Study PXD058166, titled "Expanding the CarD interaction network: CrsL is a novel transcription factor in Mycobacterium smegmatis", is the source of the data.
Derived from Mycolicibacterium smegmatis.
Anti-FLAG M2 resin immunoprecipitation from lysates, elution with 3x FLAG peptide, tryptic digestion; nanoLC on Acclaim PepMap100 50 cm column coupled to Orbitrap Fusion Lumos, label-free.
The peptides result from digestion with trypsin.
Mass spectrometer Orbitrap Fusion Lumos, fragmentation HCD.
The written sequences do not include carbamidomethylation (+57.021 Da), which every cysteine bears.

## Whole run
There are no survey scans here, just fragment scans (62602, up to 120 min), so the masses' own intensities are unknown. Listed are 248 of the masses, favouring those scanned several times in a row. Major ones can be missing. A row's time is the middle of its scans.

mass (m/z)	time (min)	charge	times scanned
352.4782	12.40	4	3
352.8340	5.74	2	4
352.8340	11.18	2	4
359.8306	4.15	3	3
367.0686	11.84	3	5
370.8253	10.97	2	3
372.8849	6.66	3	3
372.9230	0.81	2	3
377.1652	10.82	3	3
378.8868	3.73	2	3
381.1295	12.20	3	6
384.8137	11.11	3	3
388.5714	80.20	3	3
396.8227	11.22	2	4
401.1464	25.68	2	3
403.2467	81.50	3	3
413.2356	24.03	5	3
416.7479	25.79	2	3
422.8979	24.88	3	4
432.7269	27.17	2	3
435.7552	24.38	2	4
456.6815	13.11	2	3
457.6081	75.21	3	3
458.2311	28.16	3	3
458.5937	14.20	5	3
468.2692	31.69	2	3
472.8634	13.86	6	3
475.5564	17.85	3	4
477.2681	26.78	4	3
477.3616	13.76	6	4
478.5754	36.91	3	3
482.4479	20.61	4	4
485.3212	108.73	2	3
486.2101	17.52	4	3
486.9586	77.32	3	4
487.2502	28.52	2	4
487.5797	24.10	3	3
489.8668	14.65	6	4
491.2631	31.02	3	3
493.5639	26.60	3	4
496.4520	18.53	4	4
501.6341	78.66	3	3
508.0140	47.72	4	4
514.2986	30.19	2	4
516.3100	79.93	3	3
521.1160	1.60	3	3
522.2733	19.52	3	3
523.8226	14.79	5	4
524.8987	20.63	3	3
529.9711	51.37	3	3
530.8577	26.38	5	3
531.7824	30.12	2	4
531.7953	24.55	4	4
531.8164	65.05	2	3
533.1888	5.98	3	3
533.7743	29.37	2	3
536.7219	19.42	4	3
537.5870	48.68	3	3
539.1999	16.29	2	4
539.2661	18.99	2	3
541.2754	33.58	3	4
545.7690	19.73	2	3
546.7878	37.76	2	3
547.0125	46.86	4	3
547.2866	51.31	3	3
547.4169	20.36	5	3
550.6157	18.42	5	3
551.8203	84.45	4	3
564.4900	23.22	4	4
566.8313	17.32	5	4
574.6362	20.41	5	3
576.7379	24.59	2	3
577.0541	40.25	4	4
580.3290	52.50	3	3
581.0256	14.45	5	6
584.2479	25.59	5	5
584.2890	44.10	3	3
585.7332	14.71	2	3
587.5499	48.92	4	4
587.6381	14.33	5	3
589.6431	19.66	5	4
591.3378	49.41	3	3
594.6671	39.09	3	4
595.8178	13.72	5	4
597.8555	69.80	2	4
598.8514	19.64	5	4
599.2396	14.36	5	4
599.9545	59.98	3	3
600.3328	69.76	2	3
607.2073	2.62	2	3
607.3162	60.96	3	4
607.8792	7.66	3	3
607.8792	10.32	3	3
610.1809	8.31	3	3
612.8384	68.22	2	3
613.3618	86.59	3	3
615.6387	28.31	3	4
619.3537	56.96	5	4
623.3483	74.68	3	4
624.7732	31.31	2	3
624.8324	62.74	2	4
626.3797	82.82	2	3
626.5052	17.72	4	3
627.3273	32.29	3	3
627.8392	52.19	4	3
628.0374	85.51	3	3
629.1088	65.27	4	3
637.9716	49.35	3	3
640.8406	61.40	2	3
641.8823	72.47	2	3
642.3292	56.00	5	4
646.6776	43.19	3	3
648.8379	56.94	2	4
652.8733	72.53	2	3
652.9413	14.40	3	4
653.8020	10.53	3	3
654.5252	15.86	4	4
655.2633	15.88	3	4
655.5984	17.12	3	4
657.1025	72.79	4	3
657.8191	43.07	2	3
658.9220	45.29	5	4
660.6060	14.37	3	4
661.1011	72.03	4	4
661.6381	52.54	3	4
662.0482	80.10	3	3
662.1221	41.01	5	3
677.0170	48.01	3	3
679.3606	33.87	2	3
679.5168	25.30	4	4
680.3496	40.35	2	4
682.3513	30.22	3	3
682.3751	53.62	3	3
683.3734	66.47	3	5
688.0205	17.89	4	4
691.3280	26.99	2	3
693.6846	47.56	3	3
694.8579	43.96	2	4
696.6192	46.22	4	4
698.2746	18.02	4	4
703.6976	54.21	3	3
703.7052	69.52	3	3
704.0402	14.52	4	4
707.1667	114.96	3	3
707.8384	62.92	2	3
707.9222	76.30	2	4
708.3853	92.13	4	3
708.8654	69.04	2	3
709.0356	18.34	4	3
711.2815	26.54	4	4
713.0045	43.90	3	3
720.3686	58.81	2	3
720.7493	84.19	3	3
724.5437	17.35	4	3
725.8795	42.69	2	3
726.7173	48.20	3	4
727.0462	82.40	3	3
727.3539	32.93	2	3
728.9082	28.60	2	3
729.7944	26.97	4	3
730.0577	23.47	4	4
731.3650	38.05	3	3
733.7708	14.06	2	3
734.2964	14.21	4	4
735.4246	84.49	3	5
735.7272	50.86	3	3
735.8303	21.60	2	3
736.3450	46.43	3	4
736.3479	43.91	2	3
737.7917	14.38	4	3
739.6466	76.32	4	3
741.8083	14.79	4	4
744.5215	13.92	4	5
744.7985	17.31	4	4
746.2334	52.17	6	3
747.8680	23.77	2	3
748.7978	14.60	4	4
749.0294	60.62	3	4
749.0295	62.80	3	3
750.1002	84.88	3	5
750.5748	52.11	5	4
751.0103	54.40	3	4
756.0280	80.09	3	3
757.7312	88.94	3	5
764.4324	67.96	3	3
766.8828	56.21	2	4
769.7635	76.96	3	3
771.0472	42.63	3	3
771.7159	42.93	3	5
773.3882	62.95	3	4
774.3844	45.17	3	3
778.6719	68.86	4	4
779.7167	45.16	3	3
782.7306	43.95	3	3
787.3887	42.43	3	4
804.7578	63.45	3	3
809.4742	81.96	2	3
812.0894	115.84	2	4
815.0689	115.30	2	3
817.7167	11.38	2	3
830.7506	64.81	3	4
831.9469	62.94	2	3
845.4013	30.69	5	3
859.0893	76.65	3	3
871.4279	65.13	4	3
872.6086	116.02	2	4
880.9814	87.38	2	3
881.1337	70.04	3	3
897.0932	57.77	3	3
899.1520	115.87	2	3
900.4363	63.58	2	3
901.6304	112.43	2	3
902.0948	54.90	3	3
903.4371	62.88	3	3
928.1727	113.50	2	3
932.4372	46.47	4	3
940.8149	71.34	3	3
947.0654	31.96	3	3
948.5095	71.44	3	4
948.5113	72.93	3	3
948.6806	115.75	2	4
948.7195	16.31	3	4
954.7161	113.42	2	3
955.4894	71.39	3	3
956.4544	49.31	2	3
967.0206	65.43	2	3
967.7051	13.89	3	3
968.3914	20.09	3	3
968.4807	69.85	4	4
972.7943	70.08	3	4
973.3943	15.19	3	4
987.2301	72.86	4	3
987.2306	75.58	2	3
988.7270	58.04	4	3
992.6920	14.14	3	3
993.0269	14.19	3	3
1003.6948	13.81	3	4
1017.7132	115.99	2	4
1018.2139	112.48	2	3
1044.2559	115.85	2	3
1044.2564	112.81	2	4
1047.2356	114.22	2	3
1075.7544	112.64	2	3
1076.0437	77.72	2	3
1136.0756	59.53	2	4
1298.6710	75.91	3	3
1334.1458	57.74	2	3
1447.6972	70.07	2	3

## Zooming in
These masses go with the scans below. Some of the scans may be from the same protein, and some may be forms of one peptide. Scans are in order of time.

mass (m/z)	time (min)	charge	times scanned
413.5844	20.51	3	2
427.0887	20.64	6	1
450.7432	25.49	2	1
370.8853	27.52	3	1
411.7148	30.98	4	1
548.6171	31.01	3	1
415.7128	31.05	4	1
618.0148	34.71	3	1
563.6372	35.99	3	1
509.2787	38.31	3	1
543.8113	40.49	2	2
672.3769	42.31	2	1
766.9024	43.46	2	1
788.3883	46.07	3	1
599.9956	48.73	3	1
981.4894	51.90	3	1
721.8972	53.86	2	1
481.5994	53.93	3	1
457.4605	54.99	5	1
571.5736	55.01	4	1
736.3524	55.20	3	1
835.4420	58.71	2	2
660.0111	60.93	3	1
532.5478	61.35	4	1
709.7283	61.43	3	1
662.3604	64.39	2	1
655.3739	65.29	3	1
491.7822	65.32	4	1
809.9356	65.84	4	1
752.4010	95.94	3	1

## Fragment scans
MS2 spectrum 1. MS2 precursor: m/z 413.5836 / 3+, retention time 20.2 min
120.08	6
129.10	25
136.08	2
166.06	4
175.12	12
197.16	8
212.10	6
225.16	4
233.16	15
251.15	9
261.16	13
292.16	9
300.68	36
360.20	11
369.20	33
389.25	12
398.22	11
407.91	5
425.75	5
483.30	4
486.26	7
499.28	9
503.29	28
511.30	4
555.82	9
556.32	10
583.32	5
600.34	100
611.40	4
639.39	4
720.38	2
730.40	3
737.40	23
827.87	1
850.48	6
Explained peaks: y(1) 175.12, y(4) 503.29, y(5) 600.34, y(5)++ 300.68, y(6) 737.40, y(6)++ 369.20, y(8)++ 499.28, y(9)++ 555.82, b(3) 389.25, b(5) 639.39, b(7) 850.48, b(7)++ 425.75, y(4)-NH3 486.26, y(5)-NH3 583.32, y(5)-NH3++ 292.16, y(6)-NH3 720.38, y(6)-H2O++ 360.20, b(2)-NH3 225.16, a(5) 611.40, precursor-NH3+++ 407.91, int. PN 212.10, int. LF-CO 233.16, int. IH 251.15, int. LF 261.16, int. FIH 398.22, int. LFIH 511.30, immonium F 120.08, y(9)++ isotope 556.32
First choice: KLFIHPNTLR
Reliability: 99%
Competing matches: none
From: Transcriptional regulator, CdaR, putative (MSMEG_4006, A0QZF4)

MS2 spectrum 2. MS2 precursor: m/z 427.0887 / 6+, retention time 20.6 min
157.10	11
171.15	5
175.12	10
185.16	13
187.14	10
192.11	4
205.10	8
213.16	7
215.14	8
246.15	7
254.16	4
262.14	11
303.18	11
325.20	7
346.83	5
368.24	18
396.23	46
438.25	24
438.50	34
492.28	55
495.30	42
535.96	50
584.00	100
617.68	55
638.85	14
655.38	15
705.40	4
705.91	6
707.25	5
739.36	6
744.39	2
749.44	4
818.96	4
Explained peaks: y(1) 175.12, y(2) 246.15, y(3)++ 192.11, y(7) 749.44, y(12)+++ 438.25, y(13)++ 705.40, y(16)+++ 584.00, y(17)+++ 617.68, y(18)+++ 655.38, b(2) 254.16, b(3) 325.20, b(4) 396.23, b(5) 495.30, a(4) 368.24, int. VI-CO 185.16, int. IT-CO 187.14, int. VI 213.16, int. IT 215.14, y(13)++ isotope 705.91
First choice: RPAAVVITPSRPVNPPRPVVAHAR
Reliability: 99%
Competing matches: none
From: Transcriptional regulator, CdaR, putative (MSMEG_4006, A0QZF4)

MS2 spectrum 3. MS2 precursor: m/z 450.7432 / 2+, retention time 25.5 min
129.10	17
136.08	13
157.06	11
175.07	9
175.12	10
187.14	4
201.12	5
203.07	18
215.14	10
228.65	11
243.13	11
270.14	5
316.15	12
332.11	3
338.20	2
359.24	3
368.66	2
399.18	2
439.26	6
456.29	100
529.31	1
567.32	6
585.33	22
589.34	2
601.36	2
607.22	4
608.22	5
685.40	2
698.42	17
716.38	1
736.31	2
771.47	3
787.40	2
Explained peaks: y(1) 175.12, y(3) 359.24, y(4) 456.29, y(4)++ 228.65, y(5) 585.33, y(6) 698.42, b(2) 203.07, b(3) 316.15, y(4)-NH3 439.26, y(5)-H2O 567.32, a(2) 175.07, int. LE-CO 215.14, int. LE 243.13
First choice: SDLEPLAR
Reliability: 99%
Competing matches: none
From: Transcriptional regulator, CdaR, putative (MSMEG_4006, A0QZF4)

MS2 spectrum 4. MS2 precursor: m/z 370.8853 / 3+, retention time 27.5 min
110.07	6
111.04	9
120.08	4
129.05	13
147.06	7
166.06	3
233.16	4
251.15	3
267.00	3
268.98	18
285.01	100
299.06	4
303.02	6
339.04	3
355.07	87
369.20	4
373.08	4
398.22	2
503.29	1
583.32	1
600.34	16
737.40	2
Compared with scan 1, this peptide measures about 128.09 Da lighter. Recurring here: scan 1's y(4), y(5), y(6) and y(6)++.
Explained peaks: y(4) 503.29, y(5) 600.34, y(6) 737.40, y(6)++ 369.20, y(5)-NH3 583.32, a(2) 233.16, immonium H 110.07, immonium F 120.08
First choice: LFIHPNTLR
Reliability: 90%
Competing matches: none
From: Transcriptional regulator, CdaR, putative (MSMEG_4006, A0QZF4)

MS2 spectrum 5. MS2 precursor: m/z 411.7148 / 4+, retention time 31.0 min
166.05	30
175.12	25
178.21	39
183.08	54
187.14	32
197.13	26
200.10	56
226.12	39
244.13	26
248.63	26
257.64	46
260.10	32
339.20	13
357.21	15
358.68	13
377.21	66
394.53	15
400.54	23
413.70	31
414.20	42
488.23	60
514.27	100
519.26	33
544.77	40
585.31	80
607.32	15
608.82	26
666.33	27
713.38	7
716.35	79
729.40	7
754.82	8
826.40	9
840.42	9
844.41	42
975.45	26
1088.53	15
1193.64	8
Explained peaks: y(1) 175.12, y(3) 377.21, y(4) 514.27, y(4)++ 257.64, y(5) 585.31, y(6) 716.35, y(6)++ 358.68, y(7) 844.41, y(8) 975.45, y(8)++ 488.23, y(9) 1088.53, y(9)++ 544.77, y(10)++ 608.82, y(11)++ 666.33, b(2) 200.10, y(4)-H2O++ 248.63, y(7)-H2O 826.40, y(7)-H2O++ 413.70, y(7)-NH3++ 414.20, b(2)-NH3 183.08, int. DK 244.13, int. MQ 260.10, int. IDK 357.21
First choice: AQIDKLMQMAHTTR
Reliability: 99%
Competing matches: none
From: Transcriptional regulator, CdaR, putative (MSMEG_4006, A0QZF4)

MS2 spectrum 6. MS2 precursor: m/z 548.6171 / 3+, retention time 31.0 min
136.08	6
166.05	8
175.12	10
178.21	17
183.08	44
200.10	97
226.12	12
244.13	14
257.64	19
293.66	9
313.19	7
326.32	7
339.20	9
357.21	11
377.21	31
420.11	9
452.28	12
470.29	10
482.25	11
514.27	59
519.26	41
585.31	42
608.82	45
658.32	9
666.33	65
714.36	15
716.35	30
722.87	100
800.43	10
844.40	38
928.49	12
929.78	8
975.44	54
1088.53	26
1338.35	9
The same neutral mass as scan 5, at another charge and at about the same time. Shared peaks include that scan's y(4)++, y(5), y(6), y(7), y(8), y(9), y(10)++ and y(11)++.
Explained peaks: y(1) 175.12, y(3) 377.21, y(4) 514.27, y(4)++ 257.64, y(5) 585.31, y(6) 716.35, y(7) 844.40, y(8) 975.44, y(9) 1088.53, y(10)++ 608.82, y(11)++ 666.33, y(12)++ 722.87, y(12)+++ 482.25, b(2) 200.10, b(3) 313.19, b(7) 800.43, b(8) 928.49, b(2)-NH3 183.08, int. DK 244.13, int. IDK 357.21, int. IDKL 470.29
First choice: AQIDKLMQMAHTTR
Reliability: 99%
Competing matches: none
From: Transcriptional regulator, CdaR, putative (MSMEG_4006, A0QZF4)

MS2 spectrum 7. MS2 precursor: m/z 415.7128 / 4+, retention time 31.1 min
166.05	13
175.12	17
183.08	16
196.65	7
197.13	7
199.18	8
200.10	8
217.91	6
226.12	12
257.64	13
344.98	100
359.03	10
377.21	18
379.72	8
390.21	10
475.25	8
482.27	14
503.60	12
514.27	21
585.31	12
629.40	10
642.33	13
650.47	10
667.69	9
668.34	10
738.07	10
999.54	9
Relative to scan 5, this peptide measures about 15.99 Da heavier. The peaks in common include scan 5's b(2), y(1), y(3), y(4), y(4)++ and y(5).
Explained peaks: y(1) 175.12, y(3) 377.21, y(4) 514.27, y(4)++ 257.64, y(5) 585.31, b(2) 200.10, b(2)-NH3 183.08
First choice: AQIDKLM[Oxidation]QMAHTTR
Reliability: 60%
Competing matches: AQIDKLMQM[Oxidation]AHTTR (30%)
Too few site-determining ions to place the modification firmly.
From: Transcriptional regulator, CdaR, putative (MSMEG_4006, A0QZF4)

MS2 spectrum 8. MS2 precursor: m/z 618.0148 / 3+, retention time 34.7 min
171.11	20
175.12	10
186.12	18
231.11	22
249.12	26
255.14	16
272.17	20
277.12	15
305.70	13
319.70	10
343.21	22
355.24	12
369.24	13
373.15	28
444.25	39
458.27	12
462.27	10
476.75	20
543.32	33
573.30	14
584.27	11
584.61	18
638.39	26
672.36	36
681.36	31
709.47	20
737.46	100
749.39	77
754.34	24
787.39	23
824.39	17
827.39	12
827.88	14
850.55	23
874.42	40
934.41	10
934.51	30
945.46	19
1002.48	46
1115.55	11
Explained peaks: y(1) 175.12, y(2) 272.17, y(3) 343.21, y(4) 444.25, y(5) 543.32, y(6) 672.36, y(7) 787.39, y(8) 874.42, y(9) 945.46, y(10) 1002.48, y(11) 1115.55, b(2) 171.11, b(6) 638.39, b(6)++ 319.70, b(7) 737.46, b(7)++ 369.24, b(8) 850.55, y(2)-NH3 255.14, a(7) 709.47
First choice: AVRTPLVIGASDEVTAPR
Reliability: 99%
Competing matches: none
From: Transcriptional regulator, CdaR, putative (MSMEG_4006, A0QZF4)

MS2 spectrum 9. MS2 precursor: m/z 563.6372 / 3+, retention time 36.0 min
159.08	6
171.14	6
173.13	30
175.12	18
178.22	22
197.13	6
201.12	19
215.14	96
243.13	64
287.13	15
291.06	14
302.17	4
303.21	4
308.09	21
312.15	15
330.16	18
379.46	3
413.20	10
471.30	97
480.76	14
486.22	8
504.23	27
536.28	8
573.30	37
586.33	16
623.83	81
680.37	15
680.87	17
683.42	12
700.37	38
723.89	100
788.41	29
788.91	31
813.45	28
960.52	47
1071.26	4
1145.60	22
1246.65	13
Explained peaks: y(1) 175.12, y(2) 303.21, y(4) 471.30, y(5) 586.33, y(6) 700.37, y(7) 813.45, y(8) 960.52, y(8)++ 480.76, y(10) 1145.60, y(10)++ 573.30, y(11) 1246.65, y(11)++ 623.83, y(12)++ 680.37, y(13)++ 723.89, y(14)++ 788.41, b(2) 243.13, b(3) 330.16, y(9)-NH3++ 536.28, b(3)-H2O 312.15, a(2) 215.14, a(3) 302.17, int. TG 159.08, int. SI-CO 173.13, int. SI 201.12, int. TGQ 287.13, y(12)++ isotope 680.87, y(14)++ isotope 788.91
First choice: IESITGQFLNDPAKR
Reliability: 99%
Competing matches: none
From: Transcriptional regulator, CdaR, putative (MSMEG_4006, A0QZF4)

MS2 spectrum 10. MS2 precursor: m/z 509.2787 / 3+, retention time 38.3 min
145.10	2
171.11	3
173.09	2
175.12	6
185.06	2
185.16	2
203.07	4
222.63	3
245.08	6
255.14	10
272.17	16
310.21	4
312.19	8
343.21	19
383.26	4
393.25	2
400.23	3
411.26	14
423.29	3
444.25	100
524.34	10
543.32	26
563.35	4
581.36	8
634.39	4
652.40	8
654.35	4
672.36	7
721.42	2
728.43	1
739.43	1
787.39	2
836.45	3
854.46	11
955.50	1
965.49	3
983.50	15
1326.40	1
Compared with scan 8, this peptide measures about 326.21 Da lighter. Recurring here: scan 8's y(1), y(2), y(3), y(4), y(5), y(6) and y(7). Shifted by that mass: scan 8's b(6) to 312.19 (b(3) here), b(7) to 411.26 (b(4) here), b(8) to 524.34 (b(5) here).
Explained peaks: y(1) 175.12, y(2) 272.17, y(3) 343.21, y(4) 444.25, y(4)++ 222.63, y(5) 543.32, y(6) 672.36, y(7) 787.39, b(3) 312.19, b(4) 411.26, b(5) 524.34, b(6) 581.36, b(7) 652.40, b(8) 739.43, b(9) 854.46, b(10) 983.50, y(2)-NH3 255.14, y(6)-H2O 654.35, b(4)-H2O 393.25, b(6)-H2O 563.35, b(7)-H2O 634.39, b(8)-H2O 721.42, b(9)-H2O 836.45, b(10)-H2O 965.49, a(2) 171.11, a(4) 383.26, a(10) 955.50, int. TA-CO 145.10, int. TA 173.09, int. SD-H2O 185.06, int. SD 203.07, int. DE 245.08, int. PLV 310.21, int. PLVI 423.29
First choice: TPLVIGASDEVTAPR
Reliability: 99%
Competing matches: none
From: Transcriptional regulator, CdaR, putative (MSMEG_4006, A0QZF4)

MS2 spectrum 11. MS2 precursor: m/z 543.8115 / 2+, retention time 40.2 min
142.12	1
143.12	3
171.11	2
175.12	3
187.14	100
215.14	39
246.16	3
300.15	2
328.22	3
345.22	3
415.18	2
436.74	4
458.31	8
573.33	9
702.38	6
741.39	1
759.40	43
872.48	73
Explained peaks: y(1) 175.12, y(2) 246.16, y(3) 345.22, y(4) 458.31, y(5) 573.33, y(6) 702.38, y(7) 759.40, y(8) 872.48, y(8)++ 436.74, b(2) 215.14, b(3) 328.22, y(7)-H2O 741.39, a(2) 187.14, int. LG-CO 143.12, int. LG 171.11, int. LGE 300.15, int. LGED 415.18
First choice: TILGEDLVAR
Reliability: 99%
Competing matches: none
From: Transcriptional regulator, CdaR, putative (MSMEG_4006, A0QZF4)

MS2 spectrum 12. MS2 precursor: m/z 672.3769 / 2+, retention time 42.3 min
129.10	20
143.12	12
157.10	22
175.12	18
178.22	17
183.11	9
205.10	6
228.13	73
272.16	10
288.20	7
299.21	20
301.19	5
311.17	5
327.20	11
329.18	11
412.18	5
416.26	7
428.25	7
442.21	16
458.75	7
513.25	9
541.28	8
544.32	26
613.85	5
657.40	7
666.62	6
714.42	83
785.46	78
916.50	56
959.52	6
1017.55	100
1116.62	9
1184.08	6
Explained peaks: y(1) 175.12, y(2) 288.20, y(3) 416.26, y(4) 544.32, y(5) 657.40, y(6) 714.42, y(7) 785.46, y(8) 916.50, y(8)++ 458.75, y(9) 1017.55, y(10) 1116.62, b(2) 157.10, b(3) 228.13, b(4) 327.20, b(5) 428.25, b(6)-H2O 541.28, a(2) 129.10, a(4) 299.21, int. AVT 272.16
First choice: GVAVTMAGIQQLR
Reliability: 99%
Competing matches: none
From: Transcriptional regulator, CdaR, putative (MSMEG_4006, A0QZF4)

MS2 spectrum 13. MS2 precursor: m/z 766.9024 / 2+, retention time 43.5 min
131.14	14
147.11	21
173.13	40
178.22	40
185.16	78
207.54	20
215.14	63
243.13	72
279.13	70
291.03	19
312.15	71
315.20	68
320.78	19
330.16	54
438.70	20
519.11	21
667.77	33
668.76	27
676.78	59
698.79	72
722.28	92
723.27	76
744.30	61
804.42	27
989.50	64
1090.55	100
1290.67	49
Against scan 9, the neutral mass is about 156.10 Da lighter. Recurring here: scan 9's b(2) and b(3). Shifted by that mass: that scan's y(2) to 147.11 (y(1) here), y(4) to 315.20 (y(3) here), y(8) to 804.42 (y(7) here), y(10) to 989.50 (y(9) here), y(11) to 1090.55 (y(10) here).
Explained peaks: y(1) 147.11, y(3) 315.20, y(7) 804.42, y(9) 989.50, y(10) 1090.55, y(12) 1290.67, b(2) 243.13, b(3) 330.16, b(3)-H2O 312.15, a(2) 215.14
First choice: IESITGQFLNDPAK
Reliability: 99%
Competing matches: none
From: Transcriptional regulator, CdaR, putative (MSMEG_4006, A0QZF4)

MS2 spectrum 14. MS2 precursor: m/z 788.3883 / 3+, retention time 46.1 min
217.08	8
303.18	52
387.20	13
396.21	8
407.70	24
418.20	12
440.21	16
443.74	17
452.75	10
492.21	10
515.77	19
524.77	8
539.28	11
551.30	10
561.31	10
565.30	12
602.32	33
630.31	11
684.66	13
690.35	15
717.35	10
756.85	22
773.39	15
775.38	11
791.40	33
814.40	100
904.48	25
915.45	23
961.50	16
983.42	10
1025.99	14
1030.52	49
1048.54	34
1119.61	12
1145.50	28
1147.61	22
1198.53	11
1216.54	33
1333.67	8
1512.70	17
Explained peaks: y(2) 303.18, y(3) 418.20, y(5) 602.32, y(6) 717.35, y(7) 814.40, y(7)++ 407.70, y(8) 915.45, y(10) 1145.50, y(11) 1216.54, b(5) 561.31, b(6) 690.35, b(7) 791.40, b(7)++ 396.21, b(8) 904.48, b(8)++ 452.75, b(9) 961.50, b(10) 1048.54, b(10)++ 524.77, b(11) 1147.61, b(13) 1333.67, b(15)++ 775.38, y(11)-H2O 1198.53, b(7)-H2O 773.39, b(7)-H2O++ 387.20, b(8)-H2O++ 443.74, b(10)-H2O 1030.52, b(10)-H2O++ 515.77, b(11)-H2O++ 565.30, a(11) 1119.61, int. DT 217.08
First choice: RGFVTETLGSVADDTPDALDQR
Reliability: 99%
Competing matches: none
From: Transcriptional regulator, CdaR, putative (MSMEG_4006, A0QZF4)

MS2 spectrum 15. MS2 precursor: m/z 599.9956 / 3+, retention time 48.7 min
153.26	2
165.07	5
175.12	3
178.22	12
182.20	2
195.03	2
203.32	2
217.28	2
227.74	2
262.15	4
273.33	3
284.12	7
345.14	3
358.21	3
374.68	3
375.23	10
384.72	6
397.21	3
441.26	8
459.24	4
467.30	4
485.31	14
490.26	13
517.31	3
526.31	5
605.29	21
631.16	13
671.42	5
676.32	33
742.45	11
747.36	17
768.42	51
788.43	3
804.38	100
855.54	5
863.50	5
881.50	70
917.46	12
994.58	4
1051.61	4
Explained peaks: y(1) 175.12, y(2) 262.15, y(3) 375.23, y(4) 490.26, y(5) 605.29, y(6) 676.32, y(7) 747.36, y(8) 804.38, y(9) 917.46, y(9)++ 459.24, b(5) 485.31, b(8) 768.42, b(8)++ 384.72, b(9) 881.50, b(9)++ 441.26, b(10) 994.58, b(11) 1051.61, b(11)++ 526.31, y(3)-NH3 358.21, b(5)-H2O 467.30, b(9)-H2O 863.50, b(11)-H2O++ 517.31, int. PAD 284.12, int. PADL 397.21
First choice: KGVTVPADLLGAADDLSR
Reliability: 99%
Competing matches: none
From: Transcriptional regulator, CdaR, putative (MSMEG_4006, A0QZF4)

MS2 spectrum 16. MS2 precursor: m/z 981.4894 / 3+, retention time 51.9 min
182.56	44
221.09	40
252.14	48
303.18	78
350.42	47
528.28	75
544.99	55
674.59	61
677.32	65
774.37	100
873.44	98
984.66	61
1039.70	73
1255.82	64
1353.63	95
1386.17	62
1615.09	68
Explained peaks: y(2) 303.18, y(6) 774.37, y(7) 873.44, y(11) 1353.63, y(11)++ 677.32
First choice: TAKDQGVPISTVSFGTPYGYVEINDQR
Reliability: 60%
Competing matches: none
From: UPF0353 protein (MSMEI_3068, I7G1C3), if the peptide is right

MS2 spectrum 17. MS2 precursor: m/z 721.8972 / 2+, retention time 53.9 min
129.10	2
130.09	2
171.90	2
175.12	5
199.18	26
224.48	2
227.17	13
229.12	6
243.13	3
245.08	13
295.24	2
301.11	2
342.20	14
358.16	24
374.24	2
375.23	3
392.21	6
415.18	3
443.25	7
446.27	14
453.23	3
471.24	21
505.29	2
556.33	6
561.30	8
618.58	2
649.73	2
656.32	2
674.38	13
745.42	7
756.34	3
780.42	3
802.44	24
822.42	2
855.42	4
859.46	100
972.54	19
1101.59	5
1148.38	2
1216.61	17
Explained peaks: y(1) 175.12, y(3) 375.23, y(4) 446.27, y(5) 561.30, y(6) 674.38, y(7) 745.42, y(8) 802.44, y(9) 859.46, y(10) 972.54, y(11) 1101.59, y(12) 1216.61, b(2) 227.17, b(3) 342.20, b(4) 471.24, b(4)-H2O 453.23, a(2) 199.18, a(4) 443.25, int. LD 229.12, int. EL 243.13, int. DE 245.08, int. LDE 358.16
First choice: LLDELGGALDATVR
Reliability: 99%
Competing matches: none
From: Transcriptional regulator, CdaR, putative (MSMEG_4006, A0QZF4)
Probably mixed in: LGEDNINVVEGNEQFISASK [z=3] - y(4) 392.21, b(4) 415.18, y(5) 505.29, b(7) 756.34, y(7) 780.42, b(8) 855.42

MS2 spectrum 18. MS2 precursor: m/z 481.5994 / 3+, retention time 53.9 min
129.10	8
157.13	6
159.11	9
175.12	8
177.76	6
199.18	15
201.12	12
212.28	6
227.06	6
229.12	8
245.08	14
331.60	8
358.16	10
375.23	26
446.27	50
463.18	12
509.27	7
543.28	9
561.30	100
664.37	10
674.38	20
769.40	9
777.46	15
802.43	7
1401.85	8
Same neutral mass as scan 17, in a different charge state and at about the same time. Shared peaks include scan 17's y(1), y(3), y(4), y(5), y(6) and y(8).
Explained peaks: y(1) 175.12, y(3) 375.23, y(4) 446.27, y(5) 561.30, y(6) 674.38, y(8) 802.43, b(8) 769.40, y(5)-H2O 543.28, a(2) 199.18, int. TV 201.12, int. DE-H2O 227.06, int. LD 229.12, int. DE 245.08, int. LDE 358.16
First choice: LLDELGGALDATVR
Reliability: 90%
Competing matches: none
From: Transcriptional regulator, CdaR, putative (MSMEG_4006, A0QZF4)

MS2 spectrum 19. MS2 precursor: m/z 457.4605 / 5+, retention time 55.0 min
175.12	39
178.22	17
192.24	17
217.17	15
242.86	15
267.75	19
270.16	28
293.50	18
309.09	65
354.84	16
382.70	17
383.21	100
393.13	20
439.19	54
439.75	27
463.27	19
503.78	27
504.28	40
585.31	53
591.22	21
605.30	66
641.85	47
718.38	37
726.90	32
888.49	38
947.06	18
Explained peaks: y(1) 175.12, y(4)++ 270.16, y(6)++ 383.21, y(7)++ 439.75, y(7)+++ 293.50, y(8)++ 503.78, y(9)++ 585.31, y(10)++ 641.85, y(12)++ 726.90, b(5) 605.30, b(6) 718.38, b(8) 888.49
First choice: YRDLGILGLLYQLPEHARR
Reliability: 99%
Competing matches: none
From: Transcriptional regulator, CdaR, putative (MSMEG_4006, A0QZF4)

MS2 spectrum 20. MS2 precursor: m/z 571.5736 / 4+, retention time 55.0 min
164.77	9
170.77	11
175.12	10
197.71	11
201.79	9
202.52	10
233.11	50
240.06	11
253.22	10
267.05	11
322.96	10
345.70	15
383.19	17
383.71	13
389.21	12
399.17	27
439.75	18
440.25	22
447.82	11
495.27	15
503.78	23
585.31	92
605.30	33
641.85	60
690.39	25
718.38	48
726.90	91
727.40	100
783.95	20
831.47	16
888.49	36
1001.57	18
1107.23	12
The same neutral mass as scan 19, in a different charge state and at about the same time. The peaks in common include scan 19's b(6), b(8), y(1), y(7)++, y(8)++, y(9)++, y(10)++ and y(12)++.
Explained peaks: y(1) 175.12, y(7)++ 439.75, y(8)++ 503.78, y(9)++ 585.31, y(10)++ 641.85, y(12)++ 726.90, b(5) 605.30, b(6) 718.38, b(7) 831.47, b(8) 888.49, b(9) 1001.57, a(6) 690.39, y(12)++ isotope 727.40
First choice: YRDLGILGLLYQLPEHARR
Reliability: 99%
Competing matches: none
From: Transcriptional regulator, CdaR, putative (MSMEG_4006, A0QZF4)

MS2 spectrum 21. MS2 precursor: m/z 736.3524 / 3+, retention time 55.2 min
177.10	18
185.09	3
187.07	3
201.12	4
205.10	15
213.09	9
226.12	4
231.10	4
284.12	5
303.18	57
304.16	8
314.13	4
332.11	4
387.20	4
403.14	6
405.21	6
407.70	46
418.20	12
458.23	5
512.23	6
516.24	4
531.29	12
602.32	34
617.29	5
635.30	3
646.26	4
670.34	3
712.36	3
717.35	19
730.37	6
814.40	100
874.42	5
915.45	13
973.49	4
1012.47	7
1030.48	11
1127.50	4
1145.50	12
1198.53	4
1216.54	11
Compared with scan 14, this peptide measures about 156.11 Da lighter. Shared peaks include scan 14's y(3), y(5), y(6), y(7), y(7)++, y(8), y(10) and y(11). Moved by the same mass: scan 14's b(5) to 405.21 (b(4) here), b(7) to 635.30 (b(6) here).
Explained peaks: y(2) 303.18, y(3) 418.20, y(4) 531.29, y(5) 602.32, y(6) 717.35, y(7) 814.40, y(7)++ 407.70, y(8) 915.45, y(8)++ 458.23, y(9) 1030.48, y(10) 1145.50, y(11) 1216.54, b(2) 205.10, b(3) 304.16, b(4) 405.21, b(6) 635.30, y(9)-H2O 1012.47, y(10)-H2O 1127.50, y(11)-H2O 1198.53, b(4)-H2O 387.20, b(5)-H2O 516.24, b(6)-H2O 617.29, b(7)-H2O 730.37, b(9)-H2O 874.42, b(10)-H2O 973.49, a(2) 177.10, int. PD-CO 185.09, int. AD 187.07, int. VT 201.12, int. PD 213.09, int. TE 231.10, int. PDA 284.12, int. DTP 314.13, int. DDT 332.11, int. ADDT 403.14, int. PDALD 512.23
First choice: GFVTETLGSVADDTPDALDQR
Reliability: 99%
Competing matches: none
From: Transcriptional regulator, CdaR, putative (MSMEG_4006, A0QZF4)

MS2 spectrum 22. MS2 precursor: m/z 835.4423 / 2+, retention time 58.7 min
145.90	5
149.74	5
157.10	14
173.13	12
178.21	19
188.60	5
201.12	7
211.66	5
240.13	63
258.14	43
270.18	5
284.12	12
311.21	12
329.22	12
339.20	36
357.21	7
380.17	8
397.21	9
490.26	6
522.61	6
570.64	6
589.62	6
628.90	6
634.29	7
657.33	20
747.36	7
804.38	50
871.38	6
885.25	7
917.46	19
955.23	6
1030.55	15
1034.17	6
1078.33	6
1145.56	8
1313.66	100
Against scan 15, this peptide measures about 128.09 Da lighter. Recurring here: that scan's y(4), y(7), y(8) and y(9). Moved by the same mass: scan 15's b(5) to 357.21 (b(4) here).
Explained peaks: y(4) 490.26, y(7) 747.36, y(8) 804.38, y(9) 917.46, y(10) 1030.55, y(13) 1313.66, y(13)++ 657.33, b(2) 157.10, b(3) 258.14, b(4) 357.21, b(3)-H2O 240.13, b(4)-H2O 339.20, a(4) 329.22, int. VT-CO 173.13, int. VT 201.12, int. PAD 284.12, int. PADL 397.21
First choice: GVTVPADLLGAADDLSR
Reliability: 99%
Competing matches: none
From: Transcriptional regulator, CdaR, putative (MSMEG_4006, A0QZF4)

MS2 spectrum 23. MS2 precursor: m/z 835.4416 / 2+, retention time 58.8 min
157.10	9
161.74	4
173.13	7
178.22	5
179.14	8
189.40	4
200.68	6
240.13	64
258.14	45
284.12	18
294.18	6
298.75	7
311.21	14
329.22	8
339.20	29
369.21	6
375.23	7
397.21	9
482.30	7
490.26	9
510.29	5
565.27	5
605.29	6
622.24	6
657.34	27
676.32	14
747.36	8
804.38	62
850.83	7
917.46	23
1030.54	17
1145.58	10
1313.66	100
The same precursor as scan 22 and at about the same time. Recurring here: that scan's b(3), y(4), y(7), y(8), y(9), y(10), y(13) and y(13)++.
Explained peaks: y(3) 375.23, y(4) 490.26, y(5) 605.29, y(6) 676.32, y(7) 747.36, y(8) 804.38, y(9) 917.46, y(10) 1030.54, y(11) 1145.58, y(13) 1313.66, y(13)++ 657.34, b(2) 157.10, b(3) 258.14, b(3)-H2O 240.13, b(4)-H2O 339.20, int. PAD 284.12, int. TVPA 369.21, int. PADL 397.21, int. PADLL 510.29
First choice: GVTVPADLLGAADDLSR
Reliability: 99%
Competing matches: none
From: Transcriptional regulator, CdaR, putative (MSMEG_4006, A0QZF4)

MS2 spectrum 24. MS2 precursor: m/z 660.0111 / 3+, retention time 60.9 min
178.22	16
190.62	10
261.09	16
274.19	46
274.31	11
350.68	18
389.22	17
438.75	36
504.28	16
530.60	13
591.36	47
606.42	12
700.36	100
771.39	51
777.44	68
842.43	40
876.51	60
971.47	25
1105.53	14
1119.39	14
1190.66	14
Explained peaks: y(2) 274.19, y(6) 700.36, y(6)++ 350.68, y(7) 771.39, y(8) 842.43, y(9) 971.47, b(6) 591.36, b(7) 777.44, b(7)++ 389.22, b(8) 876.51, b(8)++ 438.75, b(9)++ 504.28, int. ME 261.09
First choice: HGVALLWVMEAAPVDDVR
Reliability: 99%
Competing matches: none
From: Transcriptional regulator, CdaR, putative (MSMEG_4006, A0QZF4)

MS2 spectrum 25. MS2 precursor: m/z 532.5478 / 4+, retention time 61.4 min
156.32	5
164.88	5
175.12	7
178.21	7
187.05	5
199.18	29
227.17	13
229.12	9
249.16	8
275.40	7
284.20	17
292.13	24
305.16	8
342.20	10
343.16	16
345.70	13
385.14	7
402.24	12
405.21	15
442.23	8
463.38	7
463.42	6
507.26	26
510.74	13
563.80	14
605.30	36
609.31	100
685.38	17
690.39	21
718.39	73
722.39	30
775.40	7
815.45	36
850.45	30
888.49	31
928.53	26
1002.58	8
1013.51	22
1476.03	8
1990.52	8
Against scan 20, this peptide measures about 156.10 Da lighter. The peaks in common include scan 20's b(5), b(6), b(8) and y(1). Shifted by that mass, divided by the ion's charge: that scan's y(9)++ to 507.26 (y(8)++ here), y(10)++ to 563.80 (y(9)++ here).
Explained peaks: y(1) 175.12, y(5) 609.31, y(5)++ 305.16, y(6) 722.39, y(7) 850.45, y(8) 1013.51, y(8)++ 507.26, y(9)++ 563.80, b(5) 605.30, b(6) 718.39, b(8) 888.49, a(6) 690.39, int. IL-CO 199.18, int. IL 227.17, int. DL 229.12, int. LGI 284.20, int. YQ 292.13, int. LYQ 405.21
First choice: YRDLGILGLLYQLPEHAR
Reliability: 99%
Competing matches: none
From: Transcriptional regulator, CdaR, putative (MSMEG_4006, A0QZF4)

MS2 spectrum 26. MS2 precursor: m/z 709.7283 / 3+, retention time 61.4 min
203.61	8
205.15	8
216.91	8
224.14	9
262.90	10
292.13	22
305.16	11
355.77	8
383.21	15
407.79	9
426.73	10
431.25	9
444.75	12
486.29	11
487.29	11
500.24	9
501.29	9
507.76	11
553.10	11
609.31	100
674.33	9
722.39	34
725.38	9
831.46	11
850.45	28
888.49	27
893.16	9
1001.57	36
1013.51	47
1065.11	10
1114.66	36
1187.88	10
Same neutral mass as scan 25, in a different charge state and at about the same time. The peaks in common include scan 25's b(8), y(5), y(5)++, y(6), y(7) and y(8).
Explained peaks: y(3) 383.21, y(5) 609.31, y(5)++ 305.16, y(6) 722.39, y(7) 850.45, y(8) 1013.51, b(7) 831.46, b(8) 888.49, b(8)++ 444.75, b(9) 1001.57, b(9)++ 501.29, b(10) 1114.66, int. YQ 292.13
First choice: YRDLGILGLLYQLPEHAR
Reliability: 90%
Competing matches: none
From: Transcriptional regulator, CdaR, putative (MSMEG_4006, A0QZF4)

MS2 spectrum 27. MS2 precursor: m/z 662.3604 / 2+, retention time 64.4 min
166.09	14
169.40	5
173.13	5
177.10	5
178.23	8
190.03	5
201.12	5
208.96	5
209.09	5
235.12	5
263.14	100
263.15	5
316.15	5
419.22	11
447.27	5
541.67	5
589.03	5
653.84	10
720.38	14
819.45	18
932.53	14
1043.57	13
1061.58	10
Explained peaks: y(1) 166.09, y(2) 263.14, b(2) 235.12, b(4) 447.27, b(6) 720.38, b(7) 819.45, b(8) 932.53, b(9) 1061.58, b(9)-H2O 1043.57, precursor-NH3++ 653.84
First choice: HPLVCLVIEPF
Reliability: 99%
Competing matches: none
From: Transcriptional regulator, CdaR, putative (MSMEG_4006, A0QZF4)

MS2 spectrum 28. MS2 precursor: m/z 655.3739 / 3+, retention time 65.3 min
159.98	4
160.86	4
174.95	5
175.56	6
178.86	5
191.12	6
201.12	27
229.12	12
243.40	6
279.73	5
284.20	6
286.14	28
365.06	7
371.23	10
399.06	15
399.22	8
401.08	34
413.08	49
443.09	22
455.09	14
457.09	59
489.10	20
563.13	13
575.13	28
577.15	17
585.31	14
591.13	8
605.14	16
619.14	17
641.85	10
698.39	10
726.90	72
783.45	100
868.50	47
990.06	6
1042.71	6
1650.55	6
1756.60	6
Against scan 20, this peptide measures about 319.17 Da lighter. Shared peaks include scan 20's y(9)++, y(10)++ and y(12)++. Shifted by that mass: that scan's b(5) to 286.14 (b(3) here), b(6) to 399.22 (b(4) here).
Explained peaks: y(9)++ 585.31, y(10)++ 641.85, y(11)++ 698.39, y(12)++ 726.90, y(13)++ 783.45, y(15)++ 868.50, b(2) 229.12, b(3) 286.14, b(4) 399.22, a(2) 201.12, a(4) 371.23, int. LGI 284.20
First choice: DLGILGLLYQLPEHARR
Reliability: 90%
Competing matches: none
From: Transcriptional regulator, CdaR, putative (MSMEG_4006, A0QZF4)

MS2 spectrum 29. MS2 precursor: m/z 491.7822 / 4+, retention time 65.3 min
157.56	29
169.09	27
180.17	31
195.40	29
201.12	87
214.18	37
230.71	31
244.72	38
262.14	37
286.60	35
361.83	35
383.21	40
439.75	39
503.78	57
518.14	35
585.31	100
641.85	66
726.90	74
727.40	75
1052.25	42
The same neutral mass as scan 28, in a different charge state and at about the same time. Shared peaks include scan 28's y(9)++, y(10)++ and y(12)++.
Explained peaks: y(6)++ 383.21, y(7)++ 439.75, y(8)++ 503.78, y(9)++ 585.31, y(10)++ 641.85, y(12)++ 726.90, a(2) 201.12, y(12)++ isotope 727.40
First choice: DLGILGLLYQLPEHARR
Reliability: 90%
Competing matches: none
From: Transcriptional regulator, CdaR, putative (MSMEG_4006, A0QZF4)

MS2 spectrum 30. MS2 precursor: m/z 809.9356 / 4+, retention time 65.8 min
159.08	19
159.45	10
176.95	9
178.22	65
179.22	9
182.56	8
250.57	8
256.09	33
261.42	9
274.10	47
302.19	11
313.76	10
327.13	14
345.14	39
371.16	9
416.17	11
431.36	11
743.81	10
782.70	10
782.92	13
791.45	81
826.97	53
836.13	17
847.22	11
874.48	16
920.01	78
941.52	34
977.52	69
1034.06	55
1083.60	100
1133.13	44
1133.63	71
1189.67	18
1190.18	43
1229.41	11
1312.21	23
Explained peaks: y(14)++ 791.45, y(15)++ 826.97, y(16)++ 920.01, y(17)++ 977.52, y(18)++ 1034.06, y(19)++ 1083.60, y(20)++ 1133.13, y(21)++ 1189.67, y(23)+++ 836.13, y(24)+++ 874.48, b(2) 159.08, b(3) 274.10, b(4) 345.14, b(5) 416.17, b(3)-H2O 256.09, b(4)-H2O 327.13, y(20)++ isotope 1133.63, y(21)++ isotope 1190.18
First choice: ASDAASLDGALVVLDWAPHRPNGPLPNLLTR
Reliability: 90%
Competing matches: none
From: Transcriptional regulator, CdaR, putative (MSMEG_4006, A0QZF4)

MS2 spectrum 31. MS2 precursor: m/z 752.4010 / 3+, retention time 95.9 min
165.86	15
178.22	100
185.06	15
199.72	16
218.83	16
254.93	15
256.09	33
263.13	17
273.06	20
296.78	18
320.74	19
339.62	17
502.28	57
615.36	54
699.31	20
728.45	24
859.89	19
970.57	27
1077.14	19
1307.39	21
Explained peaks: y(4) 502.28, y(5) 615.36, y(6) 728.45, y(8) 970.57, b(2)-H2O 185.06, b(3)-H2O 256.09
First choice: DSALTPEETELVELLIPVMR
Reliability: 60%
Competing matches: none
From: Transcriptional regulator, CdaR, putative (MSMEG_4006, A0QZF4), if the peptide is right

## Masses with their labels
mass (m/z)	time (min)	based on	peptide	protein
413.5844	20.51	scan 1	KLFIHPNTLR	Transcriptional regulator, CdaR, putative (A0QZF4)
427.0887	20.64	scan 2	RPAAVVITPSRPVNPPRPVVAHAR	Transcriptional regulator, CdaR, putative (A0QZF4)
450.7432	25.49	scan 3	SDLEPLAR	Transcriptional regulator, CdaR, putative (A0QZF4)
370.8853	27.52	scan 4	LFIHPNTLR	Transcriptional regulator, CdaR, putative (A0QZF4)
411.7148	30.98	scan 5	AQIDKLMQMAHTTR	Transcriptional regulator, CdaR, putative (A0QZF4)
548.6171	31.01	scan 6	AQIDKLMQMAHTTR	Transcriptional regulator, CdaR, putative (A0QZF4)
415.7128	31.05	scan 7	AQIDKLM[Oxidation]QMAHTTR (site uncertain)	Transcriptional regulator, CdaR, putative (A0QZF4)
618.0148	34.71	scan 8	AVRTPLVIGASDEVTAPR	Transcriptional regulator, CdaR, putative (A0QZF4)
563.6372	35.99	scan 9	IESITGQFLNDPAKR	Transcriptional regulator, CdaR, putative (A0QZF4)
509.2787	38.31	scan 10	TPLVIGASDEVTAPR	Transcriptional regulator, CdaR, putative (A0QZF4)
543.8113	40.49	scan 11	TILGEDLVAR	Transcriptional regulator, CdaR, putative (A0QZF4)
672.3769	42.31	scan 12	GVAVTMAGIQQLR	Transcriptional regulator, CdaR, putative (A0QZF4)
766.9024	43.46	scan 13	IESITGQFLNDPAK	Transcriptional regulator, CdaR, putative (A0QZF4)
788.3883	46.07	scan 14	RGFVTETLGSVADDTPDALDQR	Transcriptional regulator, CdaR, putative (A0QZF4)
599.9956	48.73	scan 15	KGVTVPADLLGAADDLSR	Transcriptional regulator, CdaR, putative (A0QZF4)
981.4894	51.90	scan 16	TAKDQGVPISTVSFGTPYGYVEINDQR (uncertain)	UPF0353 protein (I7G1C3), if the peptide is right
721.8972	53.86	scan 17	LLDELGGALDATVR	Transcriptional regulator, CdaR, putative (A0QZF4)
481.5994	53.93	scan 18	LLDELGGALDATVR	Transcriptional regulator, CdaR, putative (A0QZF4)
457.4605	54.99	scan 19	YRDLGILGLLYQLPEHARR	Transcriptional regulator, CdaR, putative (A0QZF4)
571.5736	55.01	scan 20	YRDLGILGLLYQLPEHARR	Transcriptional regulator, CdaR, putative (A0QZF4)
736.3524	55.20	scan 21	GFVTETLGSVADDTPDALDQR	Transcriptional regulator, CdaR, putative (A0QZF4)
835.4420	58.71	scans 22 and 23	GVTVPADLLGAADDLSR	Transcriptional regulator, CdaR, putative (A0QZF4)
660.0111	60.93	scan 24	HGVALLWVMEAAPVDDVR	Transcriptional regulator, CdaR, putative (A0QZF4)
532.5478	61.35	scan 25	YRDLGILGLLYQLPEHAR	Transcriptional regulator, CdaR, putative (A0QZF4)
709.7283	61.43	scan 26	YRDLGILGLLYQLPEHAR	Transcriptional regulator, CdaR, putative (A0QZF4)
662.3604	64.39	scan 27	HPLVCLVIEPF	Transcriptional regulator, CdaR, putative (A0QZF4)
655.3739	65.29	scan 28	DLGILGLLYQLPEHARR	Transcriptional regulator, CdaR, putative (A0QZF4)
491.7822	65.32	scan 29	DLGILGLLYQLPEHARR	Transcriptional regulator, CdaR, putative (A0QZF4)
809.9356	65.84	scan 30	ASDAASLDGALVVLDWAPHRPNGPLPNLLTR	Transcriptional regulator, CdaR, putative (A0QZF4)
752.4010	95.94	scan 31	DSALTPEETELVELLIPVMR (uncertain)	Transcriptional regulator, CdaR, putative (A0QZF4), if the peptide is right

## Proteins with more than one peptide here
- Scans 1, 2, 3, 4, 5, 6, 7, 8, 9, 10, 11, 12, 13, 14, 15, 17, 18, 19, 20, 21, 22, 23, 24, 25, 26, 27, 28, 29 and 30: 22 peptides of Transcriptional regulator, CdaR, putative (MSMEG_4006, A0QZF4). These scans cover residues 49-79, 87-110, 112-143, 147-178, 250-259, 275-306, 341-358, 386-425, 444-453 and 459-473 of its 492 residues. Scan 31 may belong here too.